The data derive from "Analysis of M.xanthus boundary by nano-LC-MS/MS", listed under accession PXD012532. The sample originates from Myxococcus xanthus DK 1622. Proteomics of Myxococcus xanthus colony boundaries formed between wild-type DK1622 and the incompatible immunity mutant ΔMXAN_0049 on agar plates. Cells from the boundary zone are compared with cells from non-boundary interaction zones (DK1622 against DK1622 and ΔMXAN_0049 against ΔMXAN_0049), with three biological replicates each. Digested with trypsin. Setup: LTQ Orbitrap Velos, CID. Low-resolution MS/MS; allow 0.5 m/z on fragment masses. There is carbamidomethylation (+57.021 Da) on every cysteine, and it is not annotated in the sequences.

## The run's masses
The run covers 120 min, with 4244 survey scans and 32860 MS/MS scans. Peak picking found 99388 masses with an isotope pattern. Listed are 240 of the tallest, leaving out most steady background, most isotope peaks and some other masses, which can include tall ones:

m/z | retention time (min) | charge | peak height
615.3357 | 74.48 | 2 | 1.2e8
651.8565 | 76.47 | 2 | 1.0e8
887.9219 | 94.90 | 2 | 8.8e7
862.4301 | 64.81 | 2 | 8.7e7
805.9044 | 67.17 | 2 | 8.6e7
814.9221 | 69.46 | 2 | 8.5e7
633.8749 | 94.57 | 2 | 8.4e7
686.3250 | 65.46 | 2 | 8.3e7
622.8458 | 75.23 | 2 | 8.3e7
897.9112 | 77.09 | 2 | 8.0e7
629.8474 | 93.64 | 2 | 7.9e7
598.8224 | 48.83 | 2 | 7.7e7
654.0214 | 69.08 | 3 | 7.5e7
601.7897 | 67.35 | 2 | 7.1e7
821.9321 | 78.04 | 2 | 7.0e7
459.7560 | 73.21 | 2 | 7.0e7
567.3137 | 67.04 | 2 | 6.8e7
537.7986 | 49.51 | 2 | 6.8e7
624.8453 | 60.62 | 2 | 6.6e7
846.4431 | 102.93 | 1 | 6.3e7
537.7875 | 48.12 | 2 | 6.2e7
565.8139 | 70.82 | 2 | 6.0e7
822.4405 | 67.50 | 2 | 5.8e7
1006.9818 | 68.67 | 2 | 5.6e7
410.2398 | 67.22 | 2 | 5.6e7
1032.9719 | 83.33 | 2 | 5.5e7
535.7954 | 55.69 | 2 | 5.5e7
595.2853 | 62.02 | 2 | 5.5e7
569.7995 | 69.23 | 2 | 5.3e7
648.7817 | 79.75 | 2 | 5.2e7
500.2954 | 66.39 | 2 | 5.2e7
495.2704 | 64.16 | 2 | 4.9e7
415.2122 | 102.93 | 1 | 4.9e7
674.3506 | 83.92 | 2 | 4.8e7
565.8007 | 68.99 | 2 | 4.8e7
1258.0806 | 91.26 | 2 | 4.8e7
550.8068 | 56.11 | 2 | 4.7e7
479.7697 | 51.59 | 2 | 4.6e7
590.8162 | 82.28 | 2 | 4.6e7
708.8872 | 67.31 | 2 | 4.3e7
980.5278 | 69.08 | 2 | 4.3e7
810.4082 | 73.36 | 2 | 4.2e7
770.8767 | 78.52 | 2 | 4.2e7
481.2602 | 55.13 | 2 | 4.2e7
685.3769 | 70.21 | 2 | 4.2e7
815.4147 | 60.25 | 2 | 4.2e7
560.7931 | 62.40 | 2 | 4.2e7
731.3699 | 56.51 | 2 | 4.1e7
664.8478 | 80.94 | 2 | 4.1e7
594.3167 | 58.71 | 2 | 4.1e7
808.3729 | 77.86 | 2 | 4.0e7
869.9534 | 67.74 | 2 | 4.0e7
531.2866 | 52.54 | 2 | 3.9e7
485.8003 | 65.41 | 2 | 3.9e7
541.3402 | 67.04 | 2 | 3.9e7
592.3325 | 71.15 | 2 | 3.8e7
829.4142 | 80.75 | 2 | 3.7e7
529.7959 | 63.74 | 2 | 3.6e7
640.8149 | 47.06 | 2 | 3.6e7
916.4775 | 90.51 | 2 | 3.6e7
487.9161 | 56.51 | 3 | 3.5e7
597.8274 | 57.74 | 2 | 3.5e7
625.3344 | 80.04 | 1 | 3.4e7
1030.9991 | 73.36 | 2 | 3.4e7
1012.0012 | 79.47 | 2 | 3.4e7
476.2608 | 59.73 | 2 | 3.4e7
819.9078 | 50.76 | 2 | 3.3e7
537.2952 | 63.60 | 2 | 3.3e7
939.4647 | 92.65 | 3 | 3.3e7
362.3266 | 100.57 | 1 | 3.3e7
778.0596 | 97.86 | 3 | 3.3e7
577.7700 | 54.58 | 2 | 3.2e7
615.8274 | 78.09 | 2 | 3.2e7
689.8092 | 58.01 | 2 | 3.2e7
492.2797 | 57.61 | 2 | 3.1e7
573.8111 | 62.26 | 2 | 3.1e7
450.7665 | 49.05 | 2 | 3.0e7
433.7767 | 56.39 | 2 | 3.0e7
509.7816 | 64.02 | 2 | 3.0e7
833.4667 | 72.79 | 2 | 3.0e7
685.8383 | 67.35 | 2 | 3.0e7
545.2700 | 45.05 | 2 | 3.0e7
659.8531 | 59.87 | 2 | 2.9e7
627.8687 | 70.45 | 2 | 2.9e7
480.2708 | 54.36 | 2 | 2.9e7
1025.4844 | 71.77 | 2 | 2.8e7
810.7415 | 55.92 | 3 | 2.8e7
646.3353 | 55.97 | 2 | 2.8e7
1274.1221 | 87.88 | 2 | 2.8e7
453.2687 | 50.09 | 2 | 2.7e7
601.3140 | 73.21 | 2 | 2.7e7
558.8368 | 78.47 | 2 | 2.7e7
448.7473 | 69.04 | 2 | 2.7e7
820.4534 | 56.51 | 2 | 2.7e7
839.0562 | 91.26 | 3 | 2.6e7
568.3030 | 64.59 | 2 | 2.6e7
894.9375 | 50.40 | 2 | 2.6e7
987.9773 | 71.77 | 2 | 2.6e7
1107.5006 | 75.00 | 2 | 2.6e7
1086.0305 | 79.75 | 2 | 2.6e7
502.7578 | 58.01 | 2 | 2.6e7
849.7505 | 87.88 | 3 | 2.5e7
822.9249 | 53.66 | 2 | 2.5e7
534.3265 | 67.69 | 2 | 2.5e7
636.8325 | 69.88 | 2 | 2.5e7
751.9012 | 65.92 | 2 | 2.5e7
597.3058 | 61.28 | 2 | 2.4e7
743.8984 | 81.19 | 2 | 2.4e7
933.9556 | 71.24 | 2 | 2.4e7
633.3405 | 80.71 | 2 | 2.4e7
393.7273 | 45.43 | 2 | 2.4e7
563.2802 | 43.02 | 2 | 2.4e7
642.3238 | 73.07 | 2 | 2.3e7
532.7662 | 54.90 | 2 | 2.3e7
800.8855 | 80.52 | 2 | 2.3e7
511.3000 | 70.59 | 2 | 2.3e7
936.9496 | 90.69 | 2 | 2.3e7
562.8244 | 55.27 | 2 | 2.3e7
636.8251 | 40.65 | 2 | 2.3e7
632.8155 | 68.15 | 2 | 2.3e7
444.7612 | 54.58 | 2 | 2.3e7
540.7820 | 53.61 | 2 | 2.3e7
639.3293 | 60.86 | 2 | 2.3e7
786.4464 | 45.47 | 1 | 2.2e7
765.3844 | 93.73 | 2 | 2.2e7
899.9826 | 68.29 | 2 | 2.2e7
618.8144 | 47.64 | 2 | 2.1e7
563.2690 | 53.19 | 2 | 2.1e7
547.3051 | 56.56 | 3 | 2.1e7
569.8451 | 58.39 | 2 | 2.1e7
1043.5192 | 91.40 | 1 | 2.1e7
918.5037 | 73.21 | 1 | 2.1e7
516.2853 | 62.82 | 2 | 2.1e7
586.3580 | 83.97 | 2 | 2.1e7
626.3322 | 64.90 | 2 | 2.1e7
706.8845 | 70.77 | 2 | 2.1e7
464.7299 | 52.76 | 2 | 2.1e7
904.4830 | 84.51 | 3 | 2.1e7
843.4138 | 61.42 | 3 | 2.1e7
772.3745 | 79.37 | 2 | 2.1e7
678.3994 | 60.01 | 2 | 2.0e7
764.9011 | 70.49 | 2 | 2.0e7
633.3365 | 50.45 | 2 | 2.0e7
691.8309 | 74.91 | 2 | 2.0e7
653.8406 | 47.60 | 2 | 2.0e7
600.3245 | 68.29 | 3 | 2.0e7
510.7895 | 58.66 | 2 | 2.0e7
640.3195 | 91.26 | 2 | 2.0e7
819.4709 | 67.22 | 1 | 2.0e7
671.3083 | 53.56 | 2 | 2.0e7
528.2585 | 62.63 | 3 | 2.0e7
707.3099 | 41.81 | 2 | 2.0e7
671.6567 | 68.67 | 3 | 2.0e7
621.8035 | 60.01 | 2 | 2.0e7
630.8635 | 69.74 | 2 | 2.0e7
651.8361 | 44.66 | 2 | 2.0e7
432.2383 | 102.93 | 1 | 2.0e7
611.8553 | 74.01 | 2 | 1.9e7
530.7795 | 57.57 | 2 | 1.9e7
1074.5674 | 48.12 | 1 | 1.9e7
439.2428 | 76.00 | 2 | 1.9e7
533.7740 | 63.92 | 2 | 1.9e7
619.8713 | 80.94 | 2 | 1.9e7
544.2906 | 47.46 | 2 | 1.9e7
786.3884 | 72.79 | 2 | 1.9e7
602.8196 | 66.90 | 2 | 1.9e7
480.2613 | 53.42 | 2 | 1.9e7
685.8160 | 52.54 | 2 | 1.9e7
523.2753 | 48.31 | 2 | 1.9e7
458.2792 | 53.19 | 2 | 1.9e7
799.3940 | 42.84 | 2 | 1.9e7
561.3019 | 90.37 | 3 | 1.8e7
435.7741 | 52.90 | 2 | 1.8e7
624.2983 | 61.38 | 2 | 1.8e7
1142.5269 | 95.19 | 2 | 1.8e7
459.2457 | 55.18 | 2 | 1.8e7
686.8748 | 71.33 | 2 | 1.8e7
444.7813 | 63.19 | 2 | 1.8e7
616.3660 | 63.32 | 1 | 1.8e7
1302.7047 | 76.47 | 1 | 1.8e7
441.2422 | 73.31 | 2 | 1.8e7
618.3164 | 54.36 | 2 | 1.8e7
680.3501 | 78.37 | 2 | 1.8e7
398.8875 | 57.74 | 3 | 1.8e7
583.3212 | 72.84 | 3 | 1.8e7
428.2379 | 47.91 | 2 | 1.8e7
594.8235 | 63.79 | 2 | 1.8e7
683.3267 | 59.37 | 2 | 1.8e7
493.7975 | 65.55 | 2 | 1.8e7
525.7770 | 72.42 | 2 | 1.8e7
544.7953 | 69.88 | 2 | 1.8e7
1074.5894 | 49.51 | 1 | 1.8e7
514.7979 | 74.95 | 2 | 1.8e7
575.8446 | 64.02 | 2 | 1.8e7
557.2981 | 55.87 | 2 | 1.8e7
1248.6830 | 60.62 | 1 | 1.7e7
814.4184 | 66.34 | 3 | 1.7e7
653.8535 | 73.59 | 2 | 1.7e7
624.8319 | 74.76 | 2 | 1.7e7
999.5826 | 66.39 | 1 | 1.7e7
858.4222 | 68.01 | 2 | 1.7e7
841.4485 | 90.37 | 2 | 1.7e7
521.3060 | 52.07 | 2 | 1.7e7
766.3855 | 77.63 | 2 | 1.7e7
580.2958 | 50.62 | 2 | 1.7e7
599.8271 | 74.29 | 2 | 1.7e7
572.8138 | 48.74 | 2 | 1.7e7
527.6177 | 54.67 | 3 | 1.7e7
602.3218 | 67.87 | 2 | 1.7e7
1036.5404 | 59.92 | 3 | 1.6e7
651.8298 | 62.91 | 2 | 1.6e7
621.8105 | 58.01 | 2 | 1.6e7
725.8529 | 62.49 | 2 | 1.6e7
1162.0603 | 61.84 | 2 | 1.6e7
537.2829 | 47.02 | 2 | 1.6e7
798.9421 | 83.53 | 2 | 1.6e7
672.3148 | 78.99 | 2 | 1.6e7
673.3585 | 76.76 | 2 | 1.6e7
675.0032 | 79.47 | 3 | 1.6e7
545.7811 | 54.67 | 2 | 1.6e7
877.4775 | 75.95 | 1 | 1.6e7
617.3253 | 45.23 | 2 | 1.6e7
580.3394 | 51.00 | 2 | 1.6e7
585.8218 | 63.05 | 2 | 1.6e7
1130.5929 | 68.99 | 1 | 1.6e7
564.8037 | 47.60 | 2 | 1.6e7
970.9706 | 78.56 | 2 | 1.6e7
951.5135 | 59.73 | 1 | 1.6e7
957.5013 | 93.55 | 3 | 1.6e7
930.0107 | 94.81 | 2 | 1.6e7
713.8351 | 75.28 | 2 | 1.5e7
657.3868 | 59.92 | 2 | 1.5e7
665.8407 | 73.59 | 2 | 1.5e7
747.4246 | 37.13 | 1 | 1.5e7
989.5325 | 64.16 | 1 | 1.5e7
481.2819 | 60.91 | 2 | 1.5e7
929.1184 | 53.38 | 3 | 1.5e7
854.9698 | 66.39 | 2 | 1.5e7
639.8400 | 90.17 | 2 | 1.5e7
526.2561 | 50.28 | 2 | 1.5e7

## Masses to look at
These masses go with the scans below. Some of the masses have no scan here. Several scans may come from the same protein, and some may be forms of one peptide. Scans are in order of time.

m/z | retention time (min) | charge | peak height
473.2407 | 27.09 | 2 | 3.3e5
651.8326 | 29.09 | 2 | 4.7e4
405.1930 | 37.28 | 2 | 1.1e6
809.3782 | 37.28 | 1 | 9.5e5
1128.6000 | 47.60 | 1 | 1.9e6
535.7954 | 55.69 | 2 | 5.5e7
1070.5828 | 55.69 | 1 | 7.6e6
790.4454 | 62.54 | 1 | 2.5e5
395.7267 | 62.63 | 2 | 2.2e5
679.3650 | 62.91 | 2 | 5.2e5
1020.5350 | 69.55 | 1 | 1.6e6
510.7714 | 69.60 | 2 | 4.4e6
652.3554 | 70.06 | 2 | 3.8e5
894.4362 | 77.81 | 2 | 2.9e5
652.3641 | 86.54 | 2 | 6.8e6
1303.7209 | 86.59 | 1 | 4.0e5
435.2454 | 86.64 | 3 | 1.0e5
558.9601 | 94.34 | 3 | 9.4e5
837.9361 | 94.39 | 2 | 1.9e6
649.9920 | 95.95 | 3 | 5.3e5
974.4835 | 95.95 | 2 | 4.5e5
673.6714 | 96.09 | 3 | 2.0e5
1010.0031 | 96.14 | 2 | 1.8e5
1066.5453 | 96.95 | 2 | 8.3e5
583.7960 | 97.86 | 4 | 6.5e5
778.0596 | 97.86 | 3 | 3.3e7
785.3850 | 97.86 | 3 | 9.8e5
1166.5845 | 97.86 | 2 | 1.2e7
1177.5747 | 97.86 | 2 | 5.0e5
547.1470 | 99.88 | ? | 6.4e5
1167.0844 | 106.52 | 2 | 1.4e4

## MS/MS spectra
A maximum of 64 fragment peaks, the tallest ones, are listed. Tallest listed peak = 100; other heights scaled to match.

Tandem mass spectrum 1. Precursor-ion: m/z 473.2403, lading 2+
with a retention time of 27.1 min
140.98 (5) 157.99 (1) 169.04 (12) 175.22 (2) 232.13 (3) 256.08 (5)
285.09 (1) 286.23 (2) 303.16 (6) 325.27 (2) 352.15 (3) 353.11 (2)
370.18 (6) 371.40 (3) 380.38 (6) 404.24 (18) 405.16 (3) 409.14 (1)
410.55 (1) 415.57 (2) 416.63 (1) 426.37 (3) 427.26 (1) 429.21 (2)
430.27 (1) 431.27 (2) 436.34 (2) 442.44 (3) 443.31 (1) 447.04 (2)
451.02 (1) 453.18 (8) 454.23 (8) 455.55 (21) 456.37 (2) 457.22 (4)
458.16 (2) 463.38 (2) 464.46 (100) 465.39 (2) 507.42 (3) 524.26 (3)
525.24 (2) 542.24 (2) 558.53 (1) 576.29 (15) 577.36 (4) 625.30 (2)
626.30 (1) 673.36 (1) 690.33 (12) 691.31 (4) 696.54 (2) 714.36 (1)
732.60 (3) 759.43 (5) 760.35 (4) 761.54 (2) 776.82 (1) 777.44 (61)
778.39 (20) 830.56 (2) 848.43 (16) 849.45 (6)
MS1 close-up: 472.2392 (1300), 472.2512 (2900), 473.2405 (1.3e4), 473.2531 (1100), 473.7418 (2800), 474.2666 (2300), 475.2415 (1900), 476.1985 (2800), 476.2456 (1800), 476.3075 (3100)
Explained peaks: 169.04 b2, 232.13 y2, 256.08 b3, 286.23 y3-NH3, 303.16 y3, 352.15 b4-H2O, 370.18 b4, 404.24 y4, 405.16 y4 isotope, 453.18 b5-H2O, 454.23 b5-NH3, 457.22 y5-H2O, 464.46 precursor-H2O++, 524.26 b6-H2O, 542.24 b6, 576.29 y6, 577.36 y6 isotope, 690.33 y7, 691.31 y7 isotope, 759.43 y8-H2O, 777.44 y8, 778.39 y8 isotope, 848.43 y9, 849.45 y9 isotope
Suggested sequence: PASNTATAGR
Probability: 99%

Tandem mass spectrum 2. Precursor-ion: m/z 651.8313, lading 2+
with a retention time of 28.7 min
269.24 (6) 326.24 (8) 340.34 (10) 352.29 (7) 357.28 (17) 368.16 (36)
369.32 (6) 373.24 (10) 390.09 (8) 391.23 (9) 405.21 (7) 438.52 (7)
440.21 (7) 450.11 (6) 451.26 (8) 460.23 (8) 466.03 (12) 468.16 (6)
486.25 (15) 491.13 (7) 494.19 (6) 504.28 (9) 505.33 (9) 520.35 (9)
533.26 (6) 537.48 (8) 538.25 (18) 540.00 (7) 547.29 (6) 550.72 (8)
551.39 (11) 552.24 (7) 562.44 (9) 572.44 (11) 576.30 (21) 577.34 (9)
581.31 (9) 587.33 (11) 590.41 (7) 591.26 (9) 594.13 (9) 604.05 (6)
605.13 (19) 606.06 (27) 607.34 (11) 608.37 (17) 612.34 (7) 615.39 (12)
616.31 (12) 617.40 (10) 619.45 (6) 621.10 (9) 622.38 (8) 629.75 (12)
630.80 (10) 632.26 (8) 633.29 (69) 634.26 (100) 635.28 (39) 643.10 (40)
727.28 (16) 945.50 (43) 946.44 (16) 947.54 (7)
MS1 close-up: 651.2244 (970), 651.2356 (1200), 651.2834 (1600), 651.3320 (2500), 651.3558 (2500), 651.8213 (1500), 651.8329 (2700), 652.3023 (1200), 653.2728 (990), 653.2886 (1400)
Explained peaks: 357.28 b3, 551.39 y11++, 576.30 y6, 577.34 y6 isotope, 612.34 b6, 945.50 y10, 946.44 y10 isotope
Suggested sequence: AERPASNTATAGR via the M+1 peak
Probability: 70%
Alternative assignments: AERPASN[+0.9840]TATAGR (30%)

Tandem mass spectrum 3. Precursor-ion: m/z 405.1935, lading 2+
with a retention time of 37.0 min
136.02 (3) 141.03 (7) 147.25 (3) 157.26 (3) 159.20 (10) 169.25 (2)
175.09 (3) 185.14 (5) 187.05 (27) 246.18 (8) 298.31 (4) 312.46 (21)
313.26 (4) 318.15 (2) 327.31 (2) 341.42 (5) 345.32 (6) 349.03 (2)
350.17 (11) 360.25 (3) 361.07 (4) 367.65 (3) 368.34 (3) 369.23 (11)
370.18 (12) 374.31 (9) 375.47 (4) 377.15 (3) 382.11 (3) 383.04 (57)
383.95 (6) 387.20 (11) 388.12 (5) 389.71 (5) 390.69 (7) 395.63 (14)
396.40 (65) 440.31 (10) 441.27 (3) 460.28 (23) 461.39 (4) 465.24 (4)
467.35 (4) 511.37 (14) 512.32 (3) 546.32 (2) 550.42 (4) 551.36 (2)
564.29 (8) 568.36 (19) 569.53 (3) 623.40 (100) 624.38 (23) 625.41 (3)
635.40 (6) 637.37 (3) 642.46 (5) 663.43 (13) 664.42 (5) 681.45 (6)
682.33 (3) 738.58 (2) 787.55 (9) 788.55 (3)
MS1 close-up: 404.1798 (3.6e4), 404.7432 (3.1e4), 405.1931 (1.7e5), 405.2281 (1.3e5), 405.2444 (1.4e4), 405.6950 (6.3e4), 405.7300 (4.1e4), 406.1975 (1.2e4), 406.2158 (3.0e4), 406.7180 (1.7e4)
Explained peaks: 136.02 immonium Y, 159.20 a2, 175.09 y1, 187.05 b2, 246.18 y2, 312.46 y5++, 327.31 y3-H2O, 345.32 y3, 350.17 b3, 396.40 precursor-H2O++, 460.28 y4, 461.39 y4 isotope, 465.24 b4, 546.32 b5-H2O, 564.29 b5, 623.40 y5, 624.38 y5 isotope, 635.40 b6
Suggested sequence: GEYDVAR
Probability: 99%

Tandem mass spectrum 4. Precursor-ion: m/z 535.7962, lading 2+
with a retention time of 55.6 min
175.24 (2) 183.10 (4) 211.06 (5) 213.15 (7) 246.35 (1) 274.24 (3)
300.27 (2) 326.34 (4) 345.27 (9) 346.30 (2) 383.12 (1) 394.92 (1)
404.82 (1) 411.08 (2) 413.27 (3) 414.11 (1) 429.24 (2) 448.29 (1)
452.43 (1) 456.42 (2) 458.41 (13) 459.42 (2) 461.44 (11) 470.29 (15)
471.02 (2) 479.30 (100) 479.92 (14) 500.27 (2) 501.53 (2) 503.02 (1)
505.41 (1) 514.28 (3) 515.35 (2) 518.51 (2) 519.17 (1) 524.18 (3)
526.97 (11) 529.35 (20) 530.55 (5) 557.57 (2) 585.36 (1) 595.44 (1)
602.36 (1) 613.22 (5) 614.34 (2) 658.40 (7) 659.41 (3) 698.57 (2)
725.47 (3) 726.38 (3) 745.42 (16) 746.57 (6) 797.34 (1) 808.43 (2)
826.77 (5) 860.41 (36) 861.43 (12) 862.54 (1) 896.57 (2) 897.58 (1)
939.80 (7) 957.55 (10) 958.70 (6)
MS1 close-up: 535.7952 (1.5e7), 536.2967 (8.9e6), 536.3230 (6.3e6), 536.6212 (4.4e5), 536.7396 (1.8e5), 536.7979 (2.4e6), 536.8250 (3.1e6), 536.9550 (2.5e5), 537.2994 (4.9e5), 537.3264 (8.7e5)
Explained peaks: 183.10 a2, 211.06 b2, 274.24 y2, 345.27 y3, 413.27 b4, 414.11 b4 isotope, 458.41 y4, 459.42 y4 isotope, 470.29 y9-H2O++, 479.30 y9++, 514.28 a5, 524.18 b5-H2O, 526.97 precursor-H2O++, 529.35 y5, 530.55 y5 isotope, 613.22 b6, 614.34 b6 isotope, 658.40 y6, 659.41 y6 isotope, 726.38 b7, 745.42 y7, 746.57 y7 isotope, 860.41 y8, 861.43 y8 isotope, 957.55 y9, 958.70 y9 isotope
Suggested sequence: LPDSEALAVR
Probability: 99%

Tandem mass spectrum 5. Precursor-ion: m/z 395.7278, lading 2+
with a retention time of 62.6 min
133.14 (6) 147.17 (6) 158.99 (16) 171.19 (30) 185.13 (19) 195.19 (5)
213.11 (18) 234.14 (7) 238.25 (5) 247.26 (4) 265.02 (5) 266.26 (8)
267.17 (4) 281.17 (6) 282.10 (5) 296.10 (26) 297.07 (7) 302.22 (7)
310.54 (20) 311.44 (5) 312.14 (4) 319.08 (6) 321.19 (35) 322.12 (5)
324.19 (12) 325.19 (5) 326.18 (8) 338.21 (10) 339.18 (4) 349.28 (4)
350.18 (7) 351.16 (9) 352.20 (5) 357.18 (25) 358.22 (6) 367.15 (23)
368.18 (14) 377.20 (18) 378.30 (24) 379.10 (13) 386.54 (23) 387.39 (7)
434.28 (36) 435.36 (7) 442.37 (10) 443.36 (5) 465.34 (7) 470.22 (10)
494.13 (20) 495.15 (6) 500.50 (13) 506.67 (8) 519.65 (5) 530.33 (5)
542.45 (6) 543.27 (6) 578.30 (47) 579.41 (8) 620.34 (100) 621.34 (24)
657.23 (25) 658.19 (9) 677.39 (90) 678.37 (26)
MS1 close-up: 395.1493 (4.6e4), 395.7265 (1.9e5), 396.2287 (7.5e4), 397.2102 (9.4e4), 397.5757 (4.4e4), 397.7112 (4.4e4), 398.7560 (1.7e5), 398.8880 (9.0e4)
Explained peaks: 147.17 y1, 158.99 immonium W, 171.19 b2, 234.14 y2, 321.19 y3, 357.18 b3, 358.22 b3 isotope, 434.28 y4, 435.36 y4 isotope, 470.22 b4, 620.34 y5, 621.34 y5 isotope, 677.39 y6, 678.37 y6 isotope
Suggested sequence: LGWLSSK
Probability: 99%

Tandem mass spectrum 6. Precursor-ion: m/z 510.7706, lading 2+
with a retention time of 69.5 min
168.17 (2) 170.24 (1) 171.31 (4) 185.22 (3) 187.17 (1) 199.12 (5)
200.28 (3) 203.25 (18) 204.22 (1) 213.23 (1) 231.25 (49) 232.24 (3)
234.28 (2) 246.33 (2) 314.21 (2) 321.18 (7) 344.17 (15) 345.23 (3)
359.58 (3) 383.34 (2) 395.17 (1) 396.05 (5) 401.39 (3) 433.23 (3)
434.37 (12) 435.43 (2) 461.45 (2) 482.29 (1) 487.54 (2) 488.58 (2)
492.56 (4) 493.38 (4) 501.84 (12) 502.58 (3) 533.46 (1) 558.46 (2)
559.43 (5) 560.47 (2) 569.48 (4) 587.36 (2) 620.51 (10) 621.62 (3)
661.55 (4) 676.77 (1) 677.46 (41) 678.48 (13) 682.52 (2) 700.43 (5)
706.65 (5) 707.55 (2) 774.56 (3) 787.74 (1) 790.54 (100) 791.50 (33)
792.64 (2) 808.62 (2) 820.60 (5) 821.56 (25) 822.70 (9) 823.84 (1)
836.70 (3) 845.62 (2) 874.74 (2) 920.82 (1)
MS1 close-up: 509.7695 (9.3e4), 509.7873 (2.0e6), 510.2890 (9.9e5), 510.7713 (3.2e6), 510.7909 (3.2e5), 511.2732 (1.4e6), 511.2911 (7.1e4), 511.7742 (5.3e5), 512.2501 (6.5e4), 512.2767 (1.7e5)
Against scan 5, this peptide measures about 230.09 Da heavier. Recurring here: scan 5's y3, y4, y5 and y6. Moved by the same mass: that scan's b2 to 401.39 (b4 here), b3 to 587.36 (b5 here), b4 to 700.43 (b6 here).
Explained peaks: 203.25 a2, 231.25 b2, 321.18 y3, 344.17 b3, 383.34 b4-H2O, 396.05 y7++, 401.39 b4, 434.37 y4, 435.43 y4 isotope, 501.84 precursor-H2O++, 559.43 a5, 569.48 b5-H2O, 587.36 b5, 620.51 y5, 621.62 y5 isotope, 677.46 y6, 678.48 y6 isotope, 700.43 b6, 790.54 y7, 791.50 y7 isotope
Suggested sequence: TELGWLSSK
Probability: 99%

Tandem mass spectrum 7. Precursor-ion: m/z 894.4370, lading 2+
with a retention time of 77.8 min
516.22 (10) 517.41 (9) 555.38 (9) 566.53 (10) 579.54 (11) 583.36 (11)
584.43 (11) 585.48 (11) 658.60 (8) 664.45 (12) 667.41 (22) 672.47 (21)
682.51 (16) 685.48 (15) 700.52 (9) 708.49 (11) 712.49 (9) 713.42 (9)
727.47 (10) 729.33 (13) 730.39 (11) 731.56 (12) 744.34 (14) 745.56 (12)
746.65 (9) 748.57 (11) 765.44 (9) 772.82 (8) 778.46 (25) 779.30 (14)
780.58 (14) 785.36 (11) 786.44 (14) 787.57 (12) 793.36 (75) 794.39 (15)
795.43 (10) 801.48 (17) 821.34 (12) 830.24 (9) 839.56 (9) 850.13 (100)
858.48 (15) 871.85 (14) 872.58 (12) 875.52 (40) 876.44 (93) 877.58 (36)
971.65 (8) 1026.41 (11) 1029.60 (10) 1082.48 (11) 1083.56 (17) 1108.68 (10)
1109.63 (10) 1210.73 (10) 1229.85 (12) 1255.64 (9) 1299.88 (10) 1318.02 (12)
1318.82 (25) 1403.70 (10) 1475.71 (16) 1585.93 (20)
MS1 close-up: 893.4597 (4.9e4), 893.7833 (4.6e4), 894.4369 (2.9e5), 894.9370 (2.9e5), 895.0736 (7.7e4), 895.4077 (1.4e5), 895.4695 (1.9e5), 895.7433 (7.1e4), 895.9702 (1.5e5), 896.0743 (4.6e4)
Explained peaks: 658.60 y6 or b7, 786.44 b8, 1029.60 b11, 1403.70 y14
Suggested sequence: EALASADQGADTVEQVIA
Probability: 70%

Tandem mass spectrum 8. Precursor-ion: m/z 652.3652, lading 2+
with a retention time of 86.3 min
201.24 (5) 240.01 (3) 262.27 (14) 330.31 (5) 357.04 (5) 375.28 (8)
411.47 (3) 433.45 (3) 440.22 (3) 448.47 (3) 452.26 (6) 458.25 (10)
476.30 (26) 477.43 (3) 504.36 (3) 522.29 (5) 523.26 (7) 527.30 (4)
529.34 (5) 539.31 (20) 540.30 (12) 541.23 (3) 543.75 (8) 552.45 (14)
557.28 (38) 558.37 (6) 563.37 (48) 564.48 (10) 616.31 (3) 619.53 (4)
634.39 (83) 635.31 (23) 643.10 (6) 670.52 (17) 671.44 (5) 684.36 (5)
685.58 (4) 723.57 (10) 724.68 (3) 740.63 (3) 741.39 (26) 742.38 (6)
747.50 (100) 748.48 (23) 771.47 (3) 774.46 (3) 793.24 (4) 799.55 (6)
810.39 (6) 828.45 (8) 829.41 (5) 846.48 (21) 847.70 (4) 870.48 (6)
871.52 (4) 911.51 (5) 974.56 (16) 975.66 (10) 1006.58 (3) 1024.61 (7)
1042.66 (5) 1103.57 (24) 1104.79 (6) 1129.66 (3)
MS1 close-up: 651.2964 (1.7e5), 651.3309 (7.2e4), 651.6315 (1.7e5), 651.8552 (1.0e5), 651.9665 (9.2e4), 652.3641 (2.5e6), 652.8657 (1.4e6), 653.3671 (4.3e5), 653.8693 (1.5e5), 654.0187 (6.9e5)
Explained peaks: 201.24 b2, 262.27 y2, 330.31 b3, 375.28 y3, 440.22 b4-H2O, 458.25 b4, 476.30 y4, 477.43 y4 isotope, 529.34 a5, 539.31 b5-H2O, 552.45 y10++, 557.28 b5, 558.37 b5 isotope, 563.37 y5, 564.48 y5 isotope, 616.31 y6-H2O, 634.39 y6, 635.31 y6 isotope, 670.52 b6, 671.44 b6 isotope, 723.57 b7-H2O, 724.68 b7-H2O isotope, 741.39 b7, 742.38 b7 isotope, 747.50 y7, 748.48 y7 isotope, 810.39 b8-H2O, 828.45 b8, 846.48 y8, 911.51 b9-H2O, 974.56 y9, 975.66 y9 isotope, 1024.61 b10-H2O, 1042.66 b10, 1103.57 y10, 1129.66 b11
Suggested sequence: TVEQVIASTLSR
Probability: 99%

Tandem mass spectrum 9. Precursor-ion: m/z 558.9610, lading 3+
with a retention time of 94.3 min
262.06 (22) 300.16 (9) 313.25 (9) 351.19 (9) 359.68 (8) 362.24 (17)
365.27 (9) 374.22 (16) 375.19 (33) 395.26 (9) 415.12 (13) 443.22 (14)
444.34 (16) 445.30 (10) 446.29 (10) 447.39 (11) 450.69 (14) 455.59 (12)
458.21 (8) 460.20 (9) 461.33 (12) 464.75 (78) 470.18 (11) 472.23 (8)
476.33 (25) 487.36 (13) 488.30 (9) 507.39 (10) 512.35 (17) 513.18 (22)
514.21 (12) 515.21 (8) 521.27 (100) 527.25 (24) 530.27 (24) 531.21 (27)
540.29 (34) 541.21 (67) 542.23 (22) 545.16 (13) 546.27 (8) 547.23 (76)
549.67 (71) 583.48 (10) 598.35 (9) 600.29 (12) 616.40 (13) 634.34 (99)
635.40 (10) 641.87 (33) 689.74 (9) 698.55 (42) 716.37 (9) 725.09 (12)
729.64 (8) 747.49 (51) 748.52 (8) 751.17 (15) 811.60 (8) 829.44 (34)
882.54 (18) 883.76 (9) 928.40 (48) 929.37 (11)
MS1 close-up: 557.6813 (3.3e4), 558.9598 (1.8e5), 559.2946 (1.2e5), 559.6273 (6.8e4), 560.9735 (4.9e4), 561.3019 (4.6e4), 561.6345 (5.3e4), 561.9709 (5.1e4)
Compared with scan 8, this peptide measures about 371.15 Da heavier. Recurring here: scan 8's y2, y3, y4, y6 and y7. Moved by the same mass: scan 8's b4 to 829.44 (b8 here), b5 to 928.40 (b9 here).
Explained peaks: 262.06 y2, 375.19 y3, 458.21 y4-H2O, 464.75 b9++, 476.33 y4, 521.27 b10++, 600.29 b12++, 634.34 y6, 635.40 y6 isotope, 641.87 b13-H2O++, 698.55 b14-H2O++, 747.49 y7, 748.52 y7 isotope, 751.17 b15++, 829.44 b8, 928.40 b9, 929.37 b9 isotope
Suggested sequence: QGADTVEQVIASTLSR
Probability: 90%

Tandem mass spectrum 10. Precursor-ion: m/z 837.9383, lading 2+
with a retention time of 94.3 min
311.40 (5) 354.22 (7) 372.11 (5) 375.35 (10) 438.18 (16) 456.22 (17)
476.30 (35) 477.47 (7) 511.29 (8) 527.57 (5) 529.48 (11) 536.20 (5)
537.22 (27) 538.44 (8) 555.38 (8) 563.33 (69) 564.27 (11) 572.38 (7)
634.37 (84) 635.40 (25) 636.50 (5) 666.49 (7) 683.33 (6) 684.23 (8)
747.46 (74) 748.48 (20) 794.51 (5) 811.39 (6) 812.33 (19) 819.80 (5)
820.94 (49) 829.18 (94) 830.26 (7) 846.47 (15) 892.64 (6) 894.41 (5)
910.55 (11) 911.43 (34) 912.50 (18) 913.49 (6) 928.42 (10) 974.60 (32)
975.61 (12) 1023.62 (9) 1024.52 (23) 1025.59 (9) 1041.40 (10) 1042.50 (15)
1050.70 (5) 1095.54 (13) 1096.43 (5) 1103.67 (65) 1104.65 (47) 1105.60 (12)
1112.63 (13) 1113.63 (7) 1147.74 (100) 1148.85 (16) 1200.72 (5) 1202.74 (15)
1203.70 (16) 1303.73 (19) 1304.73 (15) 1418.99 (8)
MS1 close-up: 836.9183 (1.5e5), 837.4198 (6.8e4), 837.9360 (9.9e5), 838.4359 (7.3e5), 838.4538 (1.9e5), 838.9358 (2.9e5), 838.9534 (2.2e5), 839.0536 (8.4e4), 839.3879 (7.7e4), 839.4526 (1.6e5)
The same neutral mass as scan 9, in a different charge state and at about the same time. Recurring here: scan 9's b9, y3, y4, y6 and y7.
Explained peaks: 354.22 b4-H2O, 372.11 b4, 375.35 y3, 456.22 b5-NH3, 476.30 y4, 477.47 y4 isotope, 555.38 b6-NH3, 563.33 y5, 564.27 y5 isotope, 572.38 b6, 634.37 y6, 635.40 y6 isotope, 683.33 b7-H2O, 684.23 b7-NH3, 747.46 y7, 748.48 y7 isotope, 811.39 b8-H2O, 812.33 b8-NH3, 829.18 precursor-H2O++, 846.47 y8, 911.43 b9-NH3, 912.50 b9-NH3 isotope, 928.42 b9, 974.60 y9, 975.61 y9 isotope, 1023.62 b10-H2O, 1024.52 b10-NH3, 1025.59 b10-NH3 isotope, 1041.40 b10, 1095.54 b11-NH3, 1096.43 b11-NH3 isotope, 1103.67 y10, 1104.65 y10 isotope, 1112.63 b11, 1113.63 b11 isotope, 1202.74 y11, 1303.73 y12, 1304.73 y12 isotope
Suggested sequence: QGADTVEQVIASTLSR
Probability: 99%

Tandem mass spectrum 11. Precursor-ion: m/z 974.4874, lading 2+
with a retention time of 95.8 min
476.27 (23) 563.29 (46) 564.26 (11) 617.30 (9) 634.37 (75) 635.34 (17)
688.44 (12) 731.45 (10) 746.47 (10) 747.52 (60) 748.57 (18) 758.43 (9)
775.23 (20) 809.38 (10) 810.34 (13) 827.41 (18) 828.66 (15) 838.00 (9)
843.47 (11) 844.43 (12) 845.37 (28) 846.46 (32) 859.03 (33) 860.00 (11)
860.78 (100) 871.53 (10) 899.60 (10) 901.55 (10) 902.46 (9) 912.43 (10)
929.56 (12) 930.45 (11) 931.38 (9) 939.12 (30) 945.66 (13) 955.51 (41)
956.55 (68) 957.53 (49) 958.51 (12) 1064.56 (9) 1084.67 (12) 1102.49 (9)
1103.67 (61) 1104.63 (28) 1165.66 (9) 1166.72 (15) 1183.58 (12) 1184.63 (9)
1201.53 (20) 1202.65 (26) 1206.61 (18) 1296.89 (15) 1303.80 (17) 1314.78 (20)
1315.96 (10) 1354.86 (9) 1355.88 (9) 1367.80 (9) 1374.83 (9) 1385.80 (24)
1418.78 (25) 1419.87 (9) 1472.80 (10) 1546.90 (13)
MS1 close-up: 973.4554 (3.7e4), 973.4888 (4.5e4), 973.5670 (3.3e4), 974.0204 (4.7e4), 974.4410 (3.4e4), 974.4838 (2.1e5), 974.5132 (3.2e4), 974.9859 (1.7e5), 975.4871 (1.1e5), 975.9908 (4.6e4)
Compared with scan 10, the neutral mass is about 273.10 Da heavier. Recurring here: scan 10's y4, y5, y6, y7, y8, y10, y11 and y12. Moved by the same mass: that scan's b6 to 845.37 (b9 here), b9 to 1201.53 (b12 here), b10 to 1314.78 (b13 here), b11 to 1385.80 (b14 here).
Explained peaks: 476.27 y4, 563.29 y5, 564.26 y5 isotope, 617.30 a7 or y6-NH3, 634.37 y6, 635.34 y6 isotope, 747.52 y7, 748.57 y7 isotope, 827.41 b9-H2O, 838.00 y16++, 845.37 b9, 846.46 y8, 1102.49 b11, 1103.67 y10, 1104.63 y10 isotope, 1183.58 b12-H2O, 1201.53 b12, 1202.65 y11, 1303.80 y12, 1314.78 b13, 1315.96 b13 isotope, 1385.80 b14, 1418.78 y13, 1419.87 y13 isotope, 1472.80 b15 or y14-NH3, 1546.90 y15
Suggested sequence: SADQGADTVEQVIASTLSR
Probability: 99%

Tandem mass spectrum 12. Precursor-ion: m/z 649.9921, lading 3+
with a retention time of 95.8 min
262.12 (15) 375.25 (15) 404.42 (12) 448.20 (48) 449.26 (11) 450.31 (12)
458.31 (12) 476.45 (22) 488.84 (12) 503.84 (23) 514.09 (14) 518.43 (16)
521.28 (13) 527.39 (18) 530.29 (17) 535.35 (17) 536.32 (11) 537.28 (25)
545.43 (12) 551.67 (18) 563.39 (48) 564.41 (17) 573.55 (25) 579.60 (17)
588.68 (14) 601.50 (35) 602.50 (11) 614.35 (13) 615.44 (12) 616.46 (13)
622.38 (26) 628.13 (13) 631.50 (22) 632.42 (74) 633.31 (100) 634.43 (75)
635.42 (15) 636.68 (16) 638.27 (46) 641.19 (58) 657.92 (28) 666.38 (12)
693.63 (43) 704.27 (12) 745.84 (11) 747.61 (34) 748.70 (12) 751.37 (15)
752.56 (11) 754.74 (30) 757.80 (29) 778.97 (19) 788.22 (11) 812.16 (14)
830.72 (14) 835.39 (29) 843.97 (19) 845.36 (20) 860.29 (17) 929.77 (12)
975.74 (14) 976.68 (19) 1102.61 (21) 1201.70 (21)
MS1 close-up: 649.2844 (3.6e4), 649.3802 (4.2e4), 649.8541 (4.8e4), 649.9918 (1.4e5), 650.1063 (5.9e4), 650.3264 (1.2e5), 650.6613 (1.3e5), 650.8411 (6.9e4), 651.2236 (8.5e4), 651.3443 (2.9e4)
Same neutral mass as scan 11, at another charge and at about the same time. The peaks in common include scan 11's b11, b12, y4, y5 and y7.
Explained peaks: 375.25 y3, 476.45 y4, 530.29 b6, 545.43 y5-H2O, 563.39 y5, 564.41 y5 isotope, 601.50 b12++, 616.46 y6-H2O, 657.92 b13++, 693.63 b14++, 745.84 y14++, 747.61 y7, 748.70 y7 isotope, 843.97 b17++, 1102.61 b11, 1201.70 b12
Suggested sequence: SADQGADTVEQVIASTLSR
Probability: 99%

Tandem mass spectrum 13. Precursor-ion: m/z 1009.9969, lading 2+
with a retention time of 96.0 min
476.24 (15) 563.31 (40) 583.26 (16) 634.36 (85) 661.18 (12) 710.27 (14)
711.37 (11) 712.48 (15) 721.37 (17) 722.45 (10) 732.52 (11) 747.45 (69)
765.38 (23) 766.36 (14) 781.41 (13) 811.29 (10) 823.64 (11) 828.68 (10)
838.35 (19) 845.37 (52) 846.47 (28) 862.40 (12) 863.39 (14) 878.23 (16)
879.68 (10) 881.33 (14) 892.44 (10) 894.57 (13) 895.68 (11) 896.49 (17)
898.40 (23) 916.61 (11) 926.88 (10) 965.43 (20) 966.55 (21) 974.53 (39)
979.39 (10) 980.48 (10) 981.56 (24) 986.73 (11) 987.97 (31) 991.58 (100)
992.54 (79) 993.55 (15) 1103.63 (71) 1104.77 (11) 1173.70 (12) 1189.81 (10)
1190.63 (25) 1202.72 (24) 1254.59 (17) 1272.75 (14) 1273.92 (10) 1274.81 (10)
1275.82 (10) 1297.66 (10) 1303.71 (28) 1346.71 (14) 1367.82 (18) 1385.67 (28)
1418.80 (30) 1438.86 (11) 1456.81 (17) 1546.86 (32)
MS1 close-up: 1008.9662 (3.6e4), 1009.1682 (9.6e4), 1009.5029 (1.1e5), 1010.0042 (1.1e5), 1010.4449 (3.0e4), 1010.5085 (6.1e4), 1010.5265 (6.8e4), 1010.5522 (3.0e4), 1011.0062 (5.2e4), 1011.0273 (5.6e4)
Relative to scan 11, the neutral mass is about 71.02 Da heavier. The peaks in common include scan 11's y6, y7, y8, y10, y11, y12, y13 and y15. Moved by the same mass: scan 11's b13 to 1385.67 (b14 here), b14 to 1456.81 (b15 here).
Explained peaks: 476.24 y4, 563.31 y5, 583.26 b7-H2O, 634.36 y6, 747.45 y7, 846.47 y8, 898.40 b10-H2O, 974.53 y9, 1103.63 y10, 1104.77 y10 isotope, 1202.72 y11, 1254.59 b13-H2O, 1303.71 y12, 1385.67 b14, 1418.80 y13, 1456.81 b15, 1546.86 y15
Suggested sequence: ASADQGADTVEQVIASTLSR
Probability: 99%

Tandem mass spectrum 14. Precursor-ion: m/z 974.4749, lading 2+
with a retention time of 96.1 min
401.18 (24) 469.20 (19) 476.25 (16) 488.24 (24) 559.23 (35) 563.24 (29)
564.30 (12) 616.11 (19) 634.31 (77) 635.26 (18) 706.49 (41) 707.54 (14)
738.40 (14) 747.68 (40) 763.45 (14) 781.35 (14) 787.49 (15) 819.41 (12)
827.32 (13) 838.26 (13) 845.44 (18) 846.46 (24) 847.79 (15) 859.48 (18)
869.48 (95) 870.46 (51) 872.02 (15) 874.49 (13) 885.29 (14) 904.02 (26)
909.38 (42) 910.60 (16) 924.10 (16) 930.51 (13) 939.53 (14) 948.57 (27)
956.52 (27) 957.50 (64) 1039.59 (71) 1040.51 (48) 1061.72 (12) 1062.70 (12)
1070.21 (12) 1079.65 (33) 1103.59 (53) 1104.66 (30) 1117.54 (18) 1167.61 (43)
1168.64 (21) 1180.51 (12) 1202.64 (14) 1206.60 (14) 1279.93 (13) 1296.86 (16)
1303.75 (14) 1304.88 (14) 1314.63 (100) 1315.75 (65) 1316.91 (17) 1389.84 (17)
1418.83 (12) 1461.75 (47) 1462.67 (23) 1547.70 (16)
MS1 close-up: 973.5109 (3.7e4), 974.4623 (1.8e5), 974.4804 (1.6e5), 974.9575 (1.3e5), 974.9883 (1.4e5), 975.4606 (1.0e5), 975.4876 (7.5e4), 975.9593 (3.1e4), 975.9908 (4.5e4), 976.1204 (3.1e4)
The same precursor as scan 11 and at about the same time. The peaks in common include scan 11's y4, y5, y6, y8, y10, y11, y12 and y13.
Explained peaks: 476.25 y4, 563.24 y5, 564.30 y5 isotope, 634.31 y6, 635.26 y6 isotope, 827.32 b9-H2O, 845.44 b9, 846.46 y8, 956.52 y9-H2O, 1103.59 y10, 1104.66 y10 isotope, 1202.64 y11, 1303.75 y12, 1304.88 y12 isotope, 1314.63 b13, 1315.75 b13 isotope, 1418.83 y13
Suggested sequence: SADQGADTVEQVIASTLSR
Probability: 90%

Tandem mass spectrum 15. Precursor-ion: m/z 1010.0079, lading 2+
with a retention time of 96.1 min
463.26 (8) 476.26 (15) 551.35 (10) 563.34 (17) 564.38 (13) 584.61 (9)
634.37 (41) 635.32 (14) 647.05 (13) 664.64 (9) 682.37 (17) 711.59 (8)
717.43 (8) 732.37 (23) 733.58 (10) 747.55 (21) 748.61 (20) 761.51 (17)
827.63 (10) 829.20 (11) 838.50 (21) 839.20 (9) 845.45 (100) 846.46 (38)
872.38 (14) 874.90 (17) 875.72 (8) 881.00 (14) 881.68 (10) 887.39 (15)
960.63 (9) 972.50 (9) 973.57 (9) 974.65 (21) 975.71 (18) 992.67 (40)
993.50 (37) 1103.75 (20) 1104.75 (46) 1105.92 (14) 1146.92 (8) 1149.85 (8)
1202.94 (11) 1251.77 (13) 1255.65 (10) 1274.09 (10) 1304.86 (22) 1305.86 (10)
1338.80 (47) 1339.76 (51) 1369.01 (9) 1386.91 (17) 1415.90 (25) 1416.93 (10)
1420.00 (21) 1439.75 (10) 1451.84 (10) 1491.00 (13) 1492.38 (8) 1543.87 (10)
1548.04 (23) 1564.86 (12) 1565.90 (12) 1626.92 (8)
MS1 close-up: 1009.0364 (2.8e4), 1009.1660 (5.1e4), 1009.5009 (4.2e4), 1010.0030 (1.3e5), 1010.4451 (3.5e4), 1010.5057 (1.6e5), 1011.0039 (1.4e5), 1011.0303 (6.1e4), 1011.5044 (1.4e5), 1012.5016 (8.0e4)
The same precursor as scan 13 and at about the same time. Recurring here: that scan's y4, y5, y6, y7, y9, y10 and y11.
Explained peaks: 476.26 y4, 563.34 y5, 634.37 y6, 635.32 y6 isotope, 747.55 y7, 974.65 y9, 1103.75 y10, 1202.94 y11, 1255.65 b13-NH3, 1439.75 b15-NH3, 1543.87 b16, 1626.92 b17-H2O
Suggested sequence: ASADQGADTVEQVIASTLSR
Probability: 90%

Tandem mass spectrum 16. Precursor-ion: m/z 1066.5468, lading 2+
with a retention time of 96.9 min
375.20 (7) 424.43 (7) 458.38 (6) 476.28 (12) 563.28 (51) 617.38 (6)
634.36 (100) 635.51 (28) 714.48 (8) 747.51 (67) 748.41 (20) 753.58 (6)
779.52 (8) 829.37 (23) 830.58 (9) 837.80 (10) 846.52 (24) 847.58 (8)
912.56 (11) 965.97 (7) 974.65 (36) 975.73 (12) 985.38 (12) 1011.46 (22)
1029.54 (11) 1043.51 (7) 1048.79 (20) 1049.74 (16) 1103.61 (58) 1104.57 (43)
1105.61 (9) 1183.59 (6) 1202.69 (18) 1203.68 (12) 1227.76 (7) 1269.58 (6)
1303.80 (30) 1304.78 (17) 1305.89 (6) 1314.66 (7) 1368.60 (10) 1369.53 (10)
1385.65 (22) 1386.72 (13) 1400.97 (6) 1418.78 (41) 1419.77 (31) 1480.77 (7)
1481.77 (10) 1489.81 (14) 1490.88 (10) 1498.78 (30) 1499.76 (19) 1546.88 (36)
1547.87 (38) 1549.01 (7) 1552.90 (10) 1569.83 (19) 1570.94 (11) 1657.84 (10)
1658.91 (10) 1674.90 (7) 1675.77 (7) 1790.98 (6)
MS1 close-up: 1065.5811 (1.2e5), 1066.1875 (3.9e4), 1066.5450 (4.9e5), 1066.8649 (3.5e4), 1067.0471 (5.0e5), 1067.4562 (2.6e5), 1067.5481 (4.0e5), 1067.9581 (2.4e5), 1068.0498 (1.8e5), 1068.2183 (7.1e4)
Against scan 15, the neutral mass is about 113.08 Da heavier. The peaks in common include that scan's y4, y5, y6, y7, y10 and y11.
Explained peaks: 375.20 y3, 476.28 y4, 563.28 y5, 617.38 y6-NH3, 634.36 y6, 635.51 y6 isotope, 714.48 b8, 747.51 y7, 748.41 y7 isotope, 829.37 b9, 846.52 y8, 847.58 y8 isotope, 974.65 y9 or y19++, 1011.46 b11-H2O, 1029.54 b11, 1103.61 y10, 1104.57 y10 isotope, 1202.69 y11, 1203.68 y11 isotope, 1269.58 b13-NH3, 1303.80 y12, 1304.78 y12 isotope, 1368.60 b14-NH3, 1369.53 b14-NH3 isotope, 1385.65 b14, 1386.72 b14 isotope, 1418.78 y13, 1419.77 y13 isotope, 1480.77 b15-H2O, 1481.77 b15-NH3, 1489.81 y14, 1490.88 y14 isotope, 1498.78 b15, 1499.76 b15 isotope, 1546.88 y15, 1547.87 y15 isotope, 1569.83 b16, 1570.94 b16 isotope, 1657.84 y16-NH3, 1658.91 y16-NH3 isotope, 1674.90 y16, 1675.77 y16 isotope
Suggested sequence: LASADQGADTVEQVIASTLSR
Probability: 99%

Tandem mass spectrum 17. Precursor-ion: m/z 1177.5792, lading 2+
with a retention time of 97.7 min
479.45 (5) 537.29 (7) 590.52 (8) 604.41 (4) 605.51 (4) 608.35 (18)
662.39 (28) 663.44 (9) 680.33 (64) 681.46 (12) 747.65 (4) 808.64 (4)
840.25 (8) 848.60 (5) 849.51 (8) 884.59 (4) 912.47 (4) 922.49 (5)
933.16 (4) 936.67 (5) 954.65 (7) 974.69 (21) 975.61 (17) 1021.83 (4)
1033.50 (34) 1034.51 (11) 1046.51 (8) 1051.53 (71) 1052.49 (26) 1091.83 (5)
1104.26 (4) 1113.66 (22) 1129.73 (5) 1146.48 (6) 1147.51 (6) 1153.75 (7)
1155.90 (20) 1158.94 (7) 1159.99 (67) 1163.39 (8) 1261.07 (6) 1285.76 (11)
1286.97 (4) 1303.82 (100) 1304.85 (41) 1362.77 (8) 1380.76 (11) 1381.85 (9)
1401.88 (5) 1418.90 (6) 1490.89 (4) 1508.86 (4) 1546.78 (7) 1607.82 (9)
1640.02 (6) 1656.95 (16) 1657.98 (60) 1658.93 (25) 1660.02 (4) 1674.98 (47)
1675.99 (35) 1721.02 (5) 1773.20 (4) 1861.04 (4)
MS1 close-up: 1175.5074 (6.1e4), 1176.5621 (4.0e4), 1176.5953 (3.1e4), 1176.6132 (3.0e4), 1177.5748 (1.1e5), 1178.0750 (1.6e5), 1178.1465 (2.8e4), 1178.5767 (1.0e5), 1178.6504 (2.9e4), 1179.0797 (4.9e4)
Explained peaks: 537.29 a6, 662.39 b7-H2O, 663.44 b7-H2O isotope, 680.33 b7, 681.46 b7 isotope, 747.65 y7, 974.69 y9, 975.61 y9 isotope, 1033.50 b11-H2O, 1051.53 b11, 1052.49 b11 isotope, 1285.76 y12-H2O, 1303.82 y12, 1304.85 y12 isotope, 1362.77 b14-H2O, 1380.76 b14, 1381.85 b14 isotope, 1401.88 y13-NH3, 1418.90 y13, 1508.86 b15, 1546.78 y15, 1607.82 b16, 1656.95 y16-H2O, 1657.98 y16-NH3, 1658.93 y16-NH3 isotope, 1674.98 y16, 1675.99 y16 isotope, 1721.02 b17
Suggested sequence: EALASADQGADTVEQVIASTLSR and a sodium ion in place of a proton (+21.982 Da), position not fixed by the fragments
Probability: 40%

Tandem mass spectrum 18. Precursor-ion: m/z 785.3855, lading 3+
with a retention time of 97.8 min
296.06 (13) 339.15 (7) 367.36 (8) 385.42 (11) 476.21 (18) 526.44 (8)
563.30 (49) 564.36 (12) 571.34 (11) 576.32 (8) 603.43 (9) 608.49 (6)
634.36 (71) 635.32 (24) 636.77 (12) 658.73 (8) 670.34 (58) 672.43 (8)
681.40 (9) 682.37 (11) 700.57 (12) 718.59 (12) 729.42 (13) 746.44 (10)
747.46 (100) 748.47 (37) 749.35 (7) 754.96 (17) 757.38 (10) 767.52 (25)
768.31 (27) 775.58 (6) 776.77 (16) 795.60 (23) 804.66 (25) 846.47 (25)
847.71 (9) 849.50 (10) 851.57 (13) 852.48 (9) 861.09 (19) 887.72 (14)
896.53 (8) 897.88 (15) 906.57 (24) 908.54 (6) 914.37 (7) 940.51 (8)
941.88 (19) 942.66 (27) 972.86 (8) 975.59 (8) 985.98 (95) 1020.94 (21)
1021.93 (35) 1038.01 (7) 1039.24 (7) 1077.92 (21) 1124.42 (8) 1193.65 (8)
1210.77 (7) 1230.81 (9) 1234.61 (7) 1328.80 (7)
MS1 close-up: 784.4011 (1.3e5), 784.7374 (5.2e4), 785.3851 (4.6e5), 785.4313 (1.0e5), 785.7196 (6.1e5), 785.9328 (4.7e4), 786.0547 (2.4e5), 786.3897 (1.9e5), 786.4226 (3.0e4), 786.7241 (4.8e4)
Compared with scan 16, the neutral mass is about 222.06 Da heavier. Shared peaks include scan 16's y4, y5, y6, y7 and y8.
Explained peaks: 296.06 b3-H2O, 476.21 y4, 526.44 b11++, 563.30 y5, 564.36 y5 isotope, 634.36 y6, 635.32 y6 isotope, 729.42 y7-H2O, 747.46 y7, 748.47 y7 isotope, 754.96 b15++, 768.31 b8-H2O, 795.60 b16-H2O++, 804.66 b16++, 846.47 y8, 861.09 b17++, 906.57 y17++, 914.37 b10, 941.88 y18++, 1020.94 y20++, 1038.01 b21-H2O++, 1077.92 y21++
Suggested sequence: EALASADQGADTVEQVIASTLSR with a sodium ion in place of a proton (+21.982 Da) (unlocalised)
Probability: 90%

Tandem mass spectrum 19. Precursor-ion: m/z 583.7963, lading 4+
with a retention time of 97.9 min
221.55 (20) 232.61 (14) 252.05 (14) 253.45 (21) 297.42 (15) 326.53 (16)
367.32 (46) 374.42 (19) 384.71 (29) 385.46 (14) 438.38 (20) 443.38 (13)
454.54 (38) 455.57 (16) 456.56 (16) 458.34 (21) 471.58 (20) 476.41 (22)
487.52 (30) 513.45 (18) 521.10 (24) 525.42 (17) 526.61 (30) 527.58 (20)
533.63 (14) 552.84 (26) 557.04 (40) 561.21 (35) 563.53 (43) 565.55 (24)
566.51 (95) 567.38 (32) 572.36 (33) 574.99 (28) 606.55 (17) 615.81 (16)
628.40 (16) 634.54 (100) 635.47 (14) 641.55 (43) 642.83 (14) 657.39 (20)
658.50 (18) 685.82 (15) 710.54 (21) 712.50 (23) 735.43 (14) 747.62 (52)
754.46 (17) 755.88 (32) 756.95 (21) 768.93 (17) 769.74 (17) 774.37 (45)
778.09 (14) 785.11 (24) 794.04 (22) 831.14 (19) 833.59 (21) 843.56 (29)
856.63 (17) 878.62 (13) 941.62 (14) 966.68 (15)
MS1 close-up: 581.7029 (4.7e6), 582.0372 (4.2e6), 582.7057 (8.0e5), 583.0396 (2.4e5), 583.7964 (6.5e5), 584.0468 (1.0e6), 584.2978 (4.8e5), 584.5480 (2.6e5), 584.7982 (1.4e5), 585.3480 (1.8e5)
Relative to scan 18, the neutral mass is about 21.98 Da lighter. The peaks in common include that scan's y4, y5, y6 and y7.
Explained peaks: 367.32 b4-H2O, 374.42 y7++, 476.41 y4, 525.42 b6-H2O, 557.04 b12-H2O++, 563.53 y5, 606.55 b13-H2O++, 634.54 y6, 635.47 y6 isotope, 747.62 y7, 774.37 y15++, 843.56 b9
Suggested sequence: EALASADQGADTVEQVIASTLSR
Probability: 90%

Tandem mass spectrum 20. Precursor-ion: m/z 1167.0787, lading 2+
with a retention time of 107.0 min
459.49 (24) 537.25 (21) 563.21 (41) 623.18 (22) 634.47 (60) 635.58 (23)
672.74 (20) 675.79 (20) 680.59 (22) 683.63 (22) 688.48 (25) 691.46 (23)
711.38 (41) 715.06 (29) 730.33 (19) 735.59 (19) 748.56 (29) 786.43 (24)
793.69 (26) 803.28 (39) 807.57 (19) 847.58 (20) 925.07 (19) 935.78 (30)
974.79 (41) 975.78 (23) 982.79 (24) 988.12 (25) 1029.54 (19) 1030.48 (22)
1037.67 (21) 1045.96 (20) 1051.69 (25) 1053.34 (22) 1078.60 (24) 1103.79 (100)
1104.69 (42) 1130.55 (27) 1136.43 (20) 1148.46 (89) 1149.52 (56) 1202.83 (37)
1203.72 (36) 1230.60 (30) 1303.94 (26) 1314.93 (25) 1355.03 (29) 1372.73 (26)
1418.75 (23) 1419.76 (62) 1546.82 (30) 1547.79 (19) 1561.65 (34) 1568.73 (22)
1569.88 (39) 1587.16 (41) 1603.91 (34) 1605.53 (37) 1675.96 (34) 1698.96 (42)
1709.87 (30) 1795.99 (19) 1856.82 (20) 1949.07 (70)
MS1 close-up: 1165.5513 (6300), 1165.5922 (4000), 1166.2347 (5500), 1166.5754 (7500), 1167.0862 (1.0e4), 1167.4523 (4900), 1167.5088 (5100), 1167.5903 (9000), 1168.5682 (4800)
Explained peaks: 459.49 y4-NH3, 563.21 y5, 634.47 y6, 635.58 y6 isotope, 974.79 y9, 975.78 y9 isotope, 1030.48 b11, 1103.79 y10, 1104.69 y10 isotope, 1202.83 y11, 1230.60 b13, 1303.94 y12, 1418.75 y13, 1546.82 y15, 1547.79 y15 isotope, 1568.73 b16-H2O, 1675.96 y16, 1949.07 y19
Suggested sequence: EALASADQ[+0.9840]GADTVEQVIASTLSR
Probability: 35%
Alternative assignments: EALASADQGADTVEQ[+0.9840]VIASTLSR (35%)

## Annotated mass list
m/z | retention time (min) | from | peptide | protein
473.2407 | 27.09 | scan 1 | PASNTATAGR | MotA/TolQ/ExbB proton channel family protein (Q1CYB8)
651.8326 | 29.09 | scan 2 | AERPASNTATAGR via the M+1 peak (uncertain) | MotA/TolQ/ExbB proton channel family protein (Q1CYB8)
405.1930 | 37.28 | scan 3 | GEYDVAR | MotA/TolQ/ExbB proton channel family protein (Q1CYB8)
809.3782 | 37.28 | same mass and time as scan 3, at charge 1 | GEYDVAR | MotA/TolQ/ExbB proton channel family protein (Q1CYB8)
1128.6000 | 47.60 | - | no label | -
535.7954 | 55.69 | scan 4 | LPDSEALAVR | MotA/TolQ/ExbB proton channel family protein (Q1CYB8)
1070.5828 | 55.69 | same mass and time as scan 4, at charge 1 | LPDSEALAVR | MotA/TolQ/ExbB proton channel family protein (Q1CYB8)
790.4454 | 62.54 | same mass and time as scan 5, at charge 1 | LGWLSSK | MotA/TolQ/ExbB proton channel family protein (Q1CYB8)
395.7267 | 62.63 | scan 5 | LGWLSSK | MotA/TolQ/ExbB proton channel family protein (Q1CYB8)
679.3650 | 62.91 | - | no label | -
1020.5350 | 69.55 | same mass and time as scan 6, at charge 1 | TELGWLSSK | MotA/TolQ/ExbB proton channel family protein (Q1CYB8)
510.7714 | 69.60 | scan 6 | TELGWLSSK | MotA/TolQ/ExbB proton channel family protein (Q1CYB8)
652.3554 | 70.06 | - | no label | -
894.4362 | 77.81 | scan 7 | EALASADQGADTVEQVIA (uncertain) | MotA/TolQ/ExbB proton channel family protein (Q1CYB8), if the peptide is right
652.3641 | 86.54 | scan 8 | TVEQVIASTLSR | MotA/TolQ/ExbB proton channel family protein (Q1CYB8)
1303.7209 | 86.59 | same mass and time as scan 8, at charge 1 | TVEQVIASTLSR | MotA/TolQ/ExbB proton channel family protein (Q1CYB8)
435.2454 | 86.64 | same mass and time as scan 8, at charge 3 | TVEQVIASTLSR | MotA/TolQ/ExbB proton channel family protein (Q1CYB8)
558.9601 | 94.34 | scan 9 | QGADTVEQVIASTLSR | MotA/TolQ/ExbB proton channel family protein (Q1CYB8)
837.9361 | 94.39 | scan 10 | QGADTVEQVIASTLSR | MotA/TolQ/ExbB proton channel family protein (Q1CYB8)
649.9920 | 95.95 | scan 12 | SADQGADTVEQVIASTLSR | MotA/TolQ/ExbB proton channel family protein (Q1CYB8)
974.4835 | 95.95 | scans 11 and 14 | SADQGADTVEQVIASTLSR | MotA/TolQ/ExbB proton channel family protein (Q1CYB8)
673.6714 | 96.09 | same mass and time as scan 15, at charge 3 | ASADQGADTVEQVIASTLSR | MotA/TolQ/ExbB proton channel family protein (Q1CYB8)
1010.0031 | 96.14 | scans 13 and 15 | ASADQGADTVEQVIASTLSR | MotA/TolQ/ExbB proton channel family protein (Q1CYB8)
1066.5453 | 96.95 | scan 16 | LASADQGADTVEQVIASTLSR | MotA/TolQ/ExbB proton channel family protein (Q1CYB8)
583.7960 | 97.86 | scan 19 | EALASADQGADTVEQVIASTLSR | MotA/TolQ/ExbB proton channel family protein (Q1CYB8)
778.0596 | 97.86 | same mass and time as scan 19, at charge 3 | EALASADQGADTVEQVIASTLSR | MotA/TolQ/ExbB proton channel family protein (Q1CYB8)
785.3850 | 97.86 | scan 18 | EALASADQGADTVEQVIASTLSR plus a sodium ion in place of a proton (+21.982 Da), site not determined | MotA/TolQ/ExbB proton channel family protein (Q1CYB8)
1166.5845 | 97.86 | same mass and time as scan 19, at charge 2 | EALASADQGADTVEQVIASTLSR | MotA/TolQ/ExbB proton channel family protein (Q1CYB8)
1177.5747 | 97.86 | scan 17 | EALASADQGADTVEQVIASTLSR with a sodium ion in place of a proton (+21.982 Da) (unlocalised) (only a guess) | MotA/TolQ/ExbB proton channel family protein (Q1CYB8), if the peptide is right
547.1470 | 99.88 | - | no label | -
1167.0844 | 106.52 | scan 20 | EALASADQ[+0.9840]GADTVEQVIASTLSR (only a guess) | MotA/TolQ/ExbB proton channel family protein (Q1CYB8), if the peptide is right

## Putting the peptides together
- Scans 1, 2, 3, 4, 5, 6, 8, 9, 10, 11, 12, 13, 14, 15, 16, 18 and 19: 12 peptides of MotA/TolQ/ExbB proton channel family protein (MXAN_6483, Q1CYB8). These scans cover residues 13-21, 60-69, 73-79, 95-117 and 223-235 of its 240 residues. Scans 7, 17 and 20 may belong here too.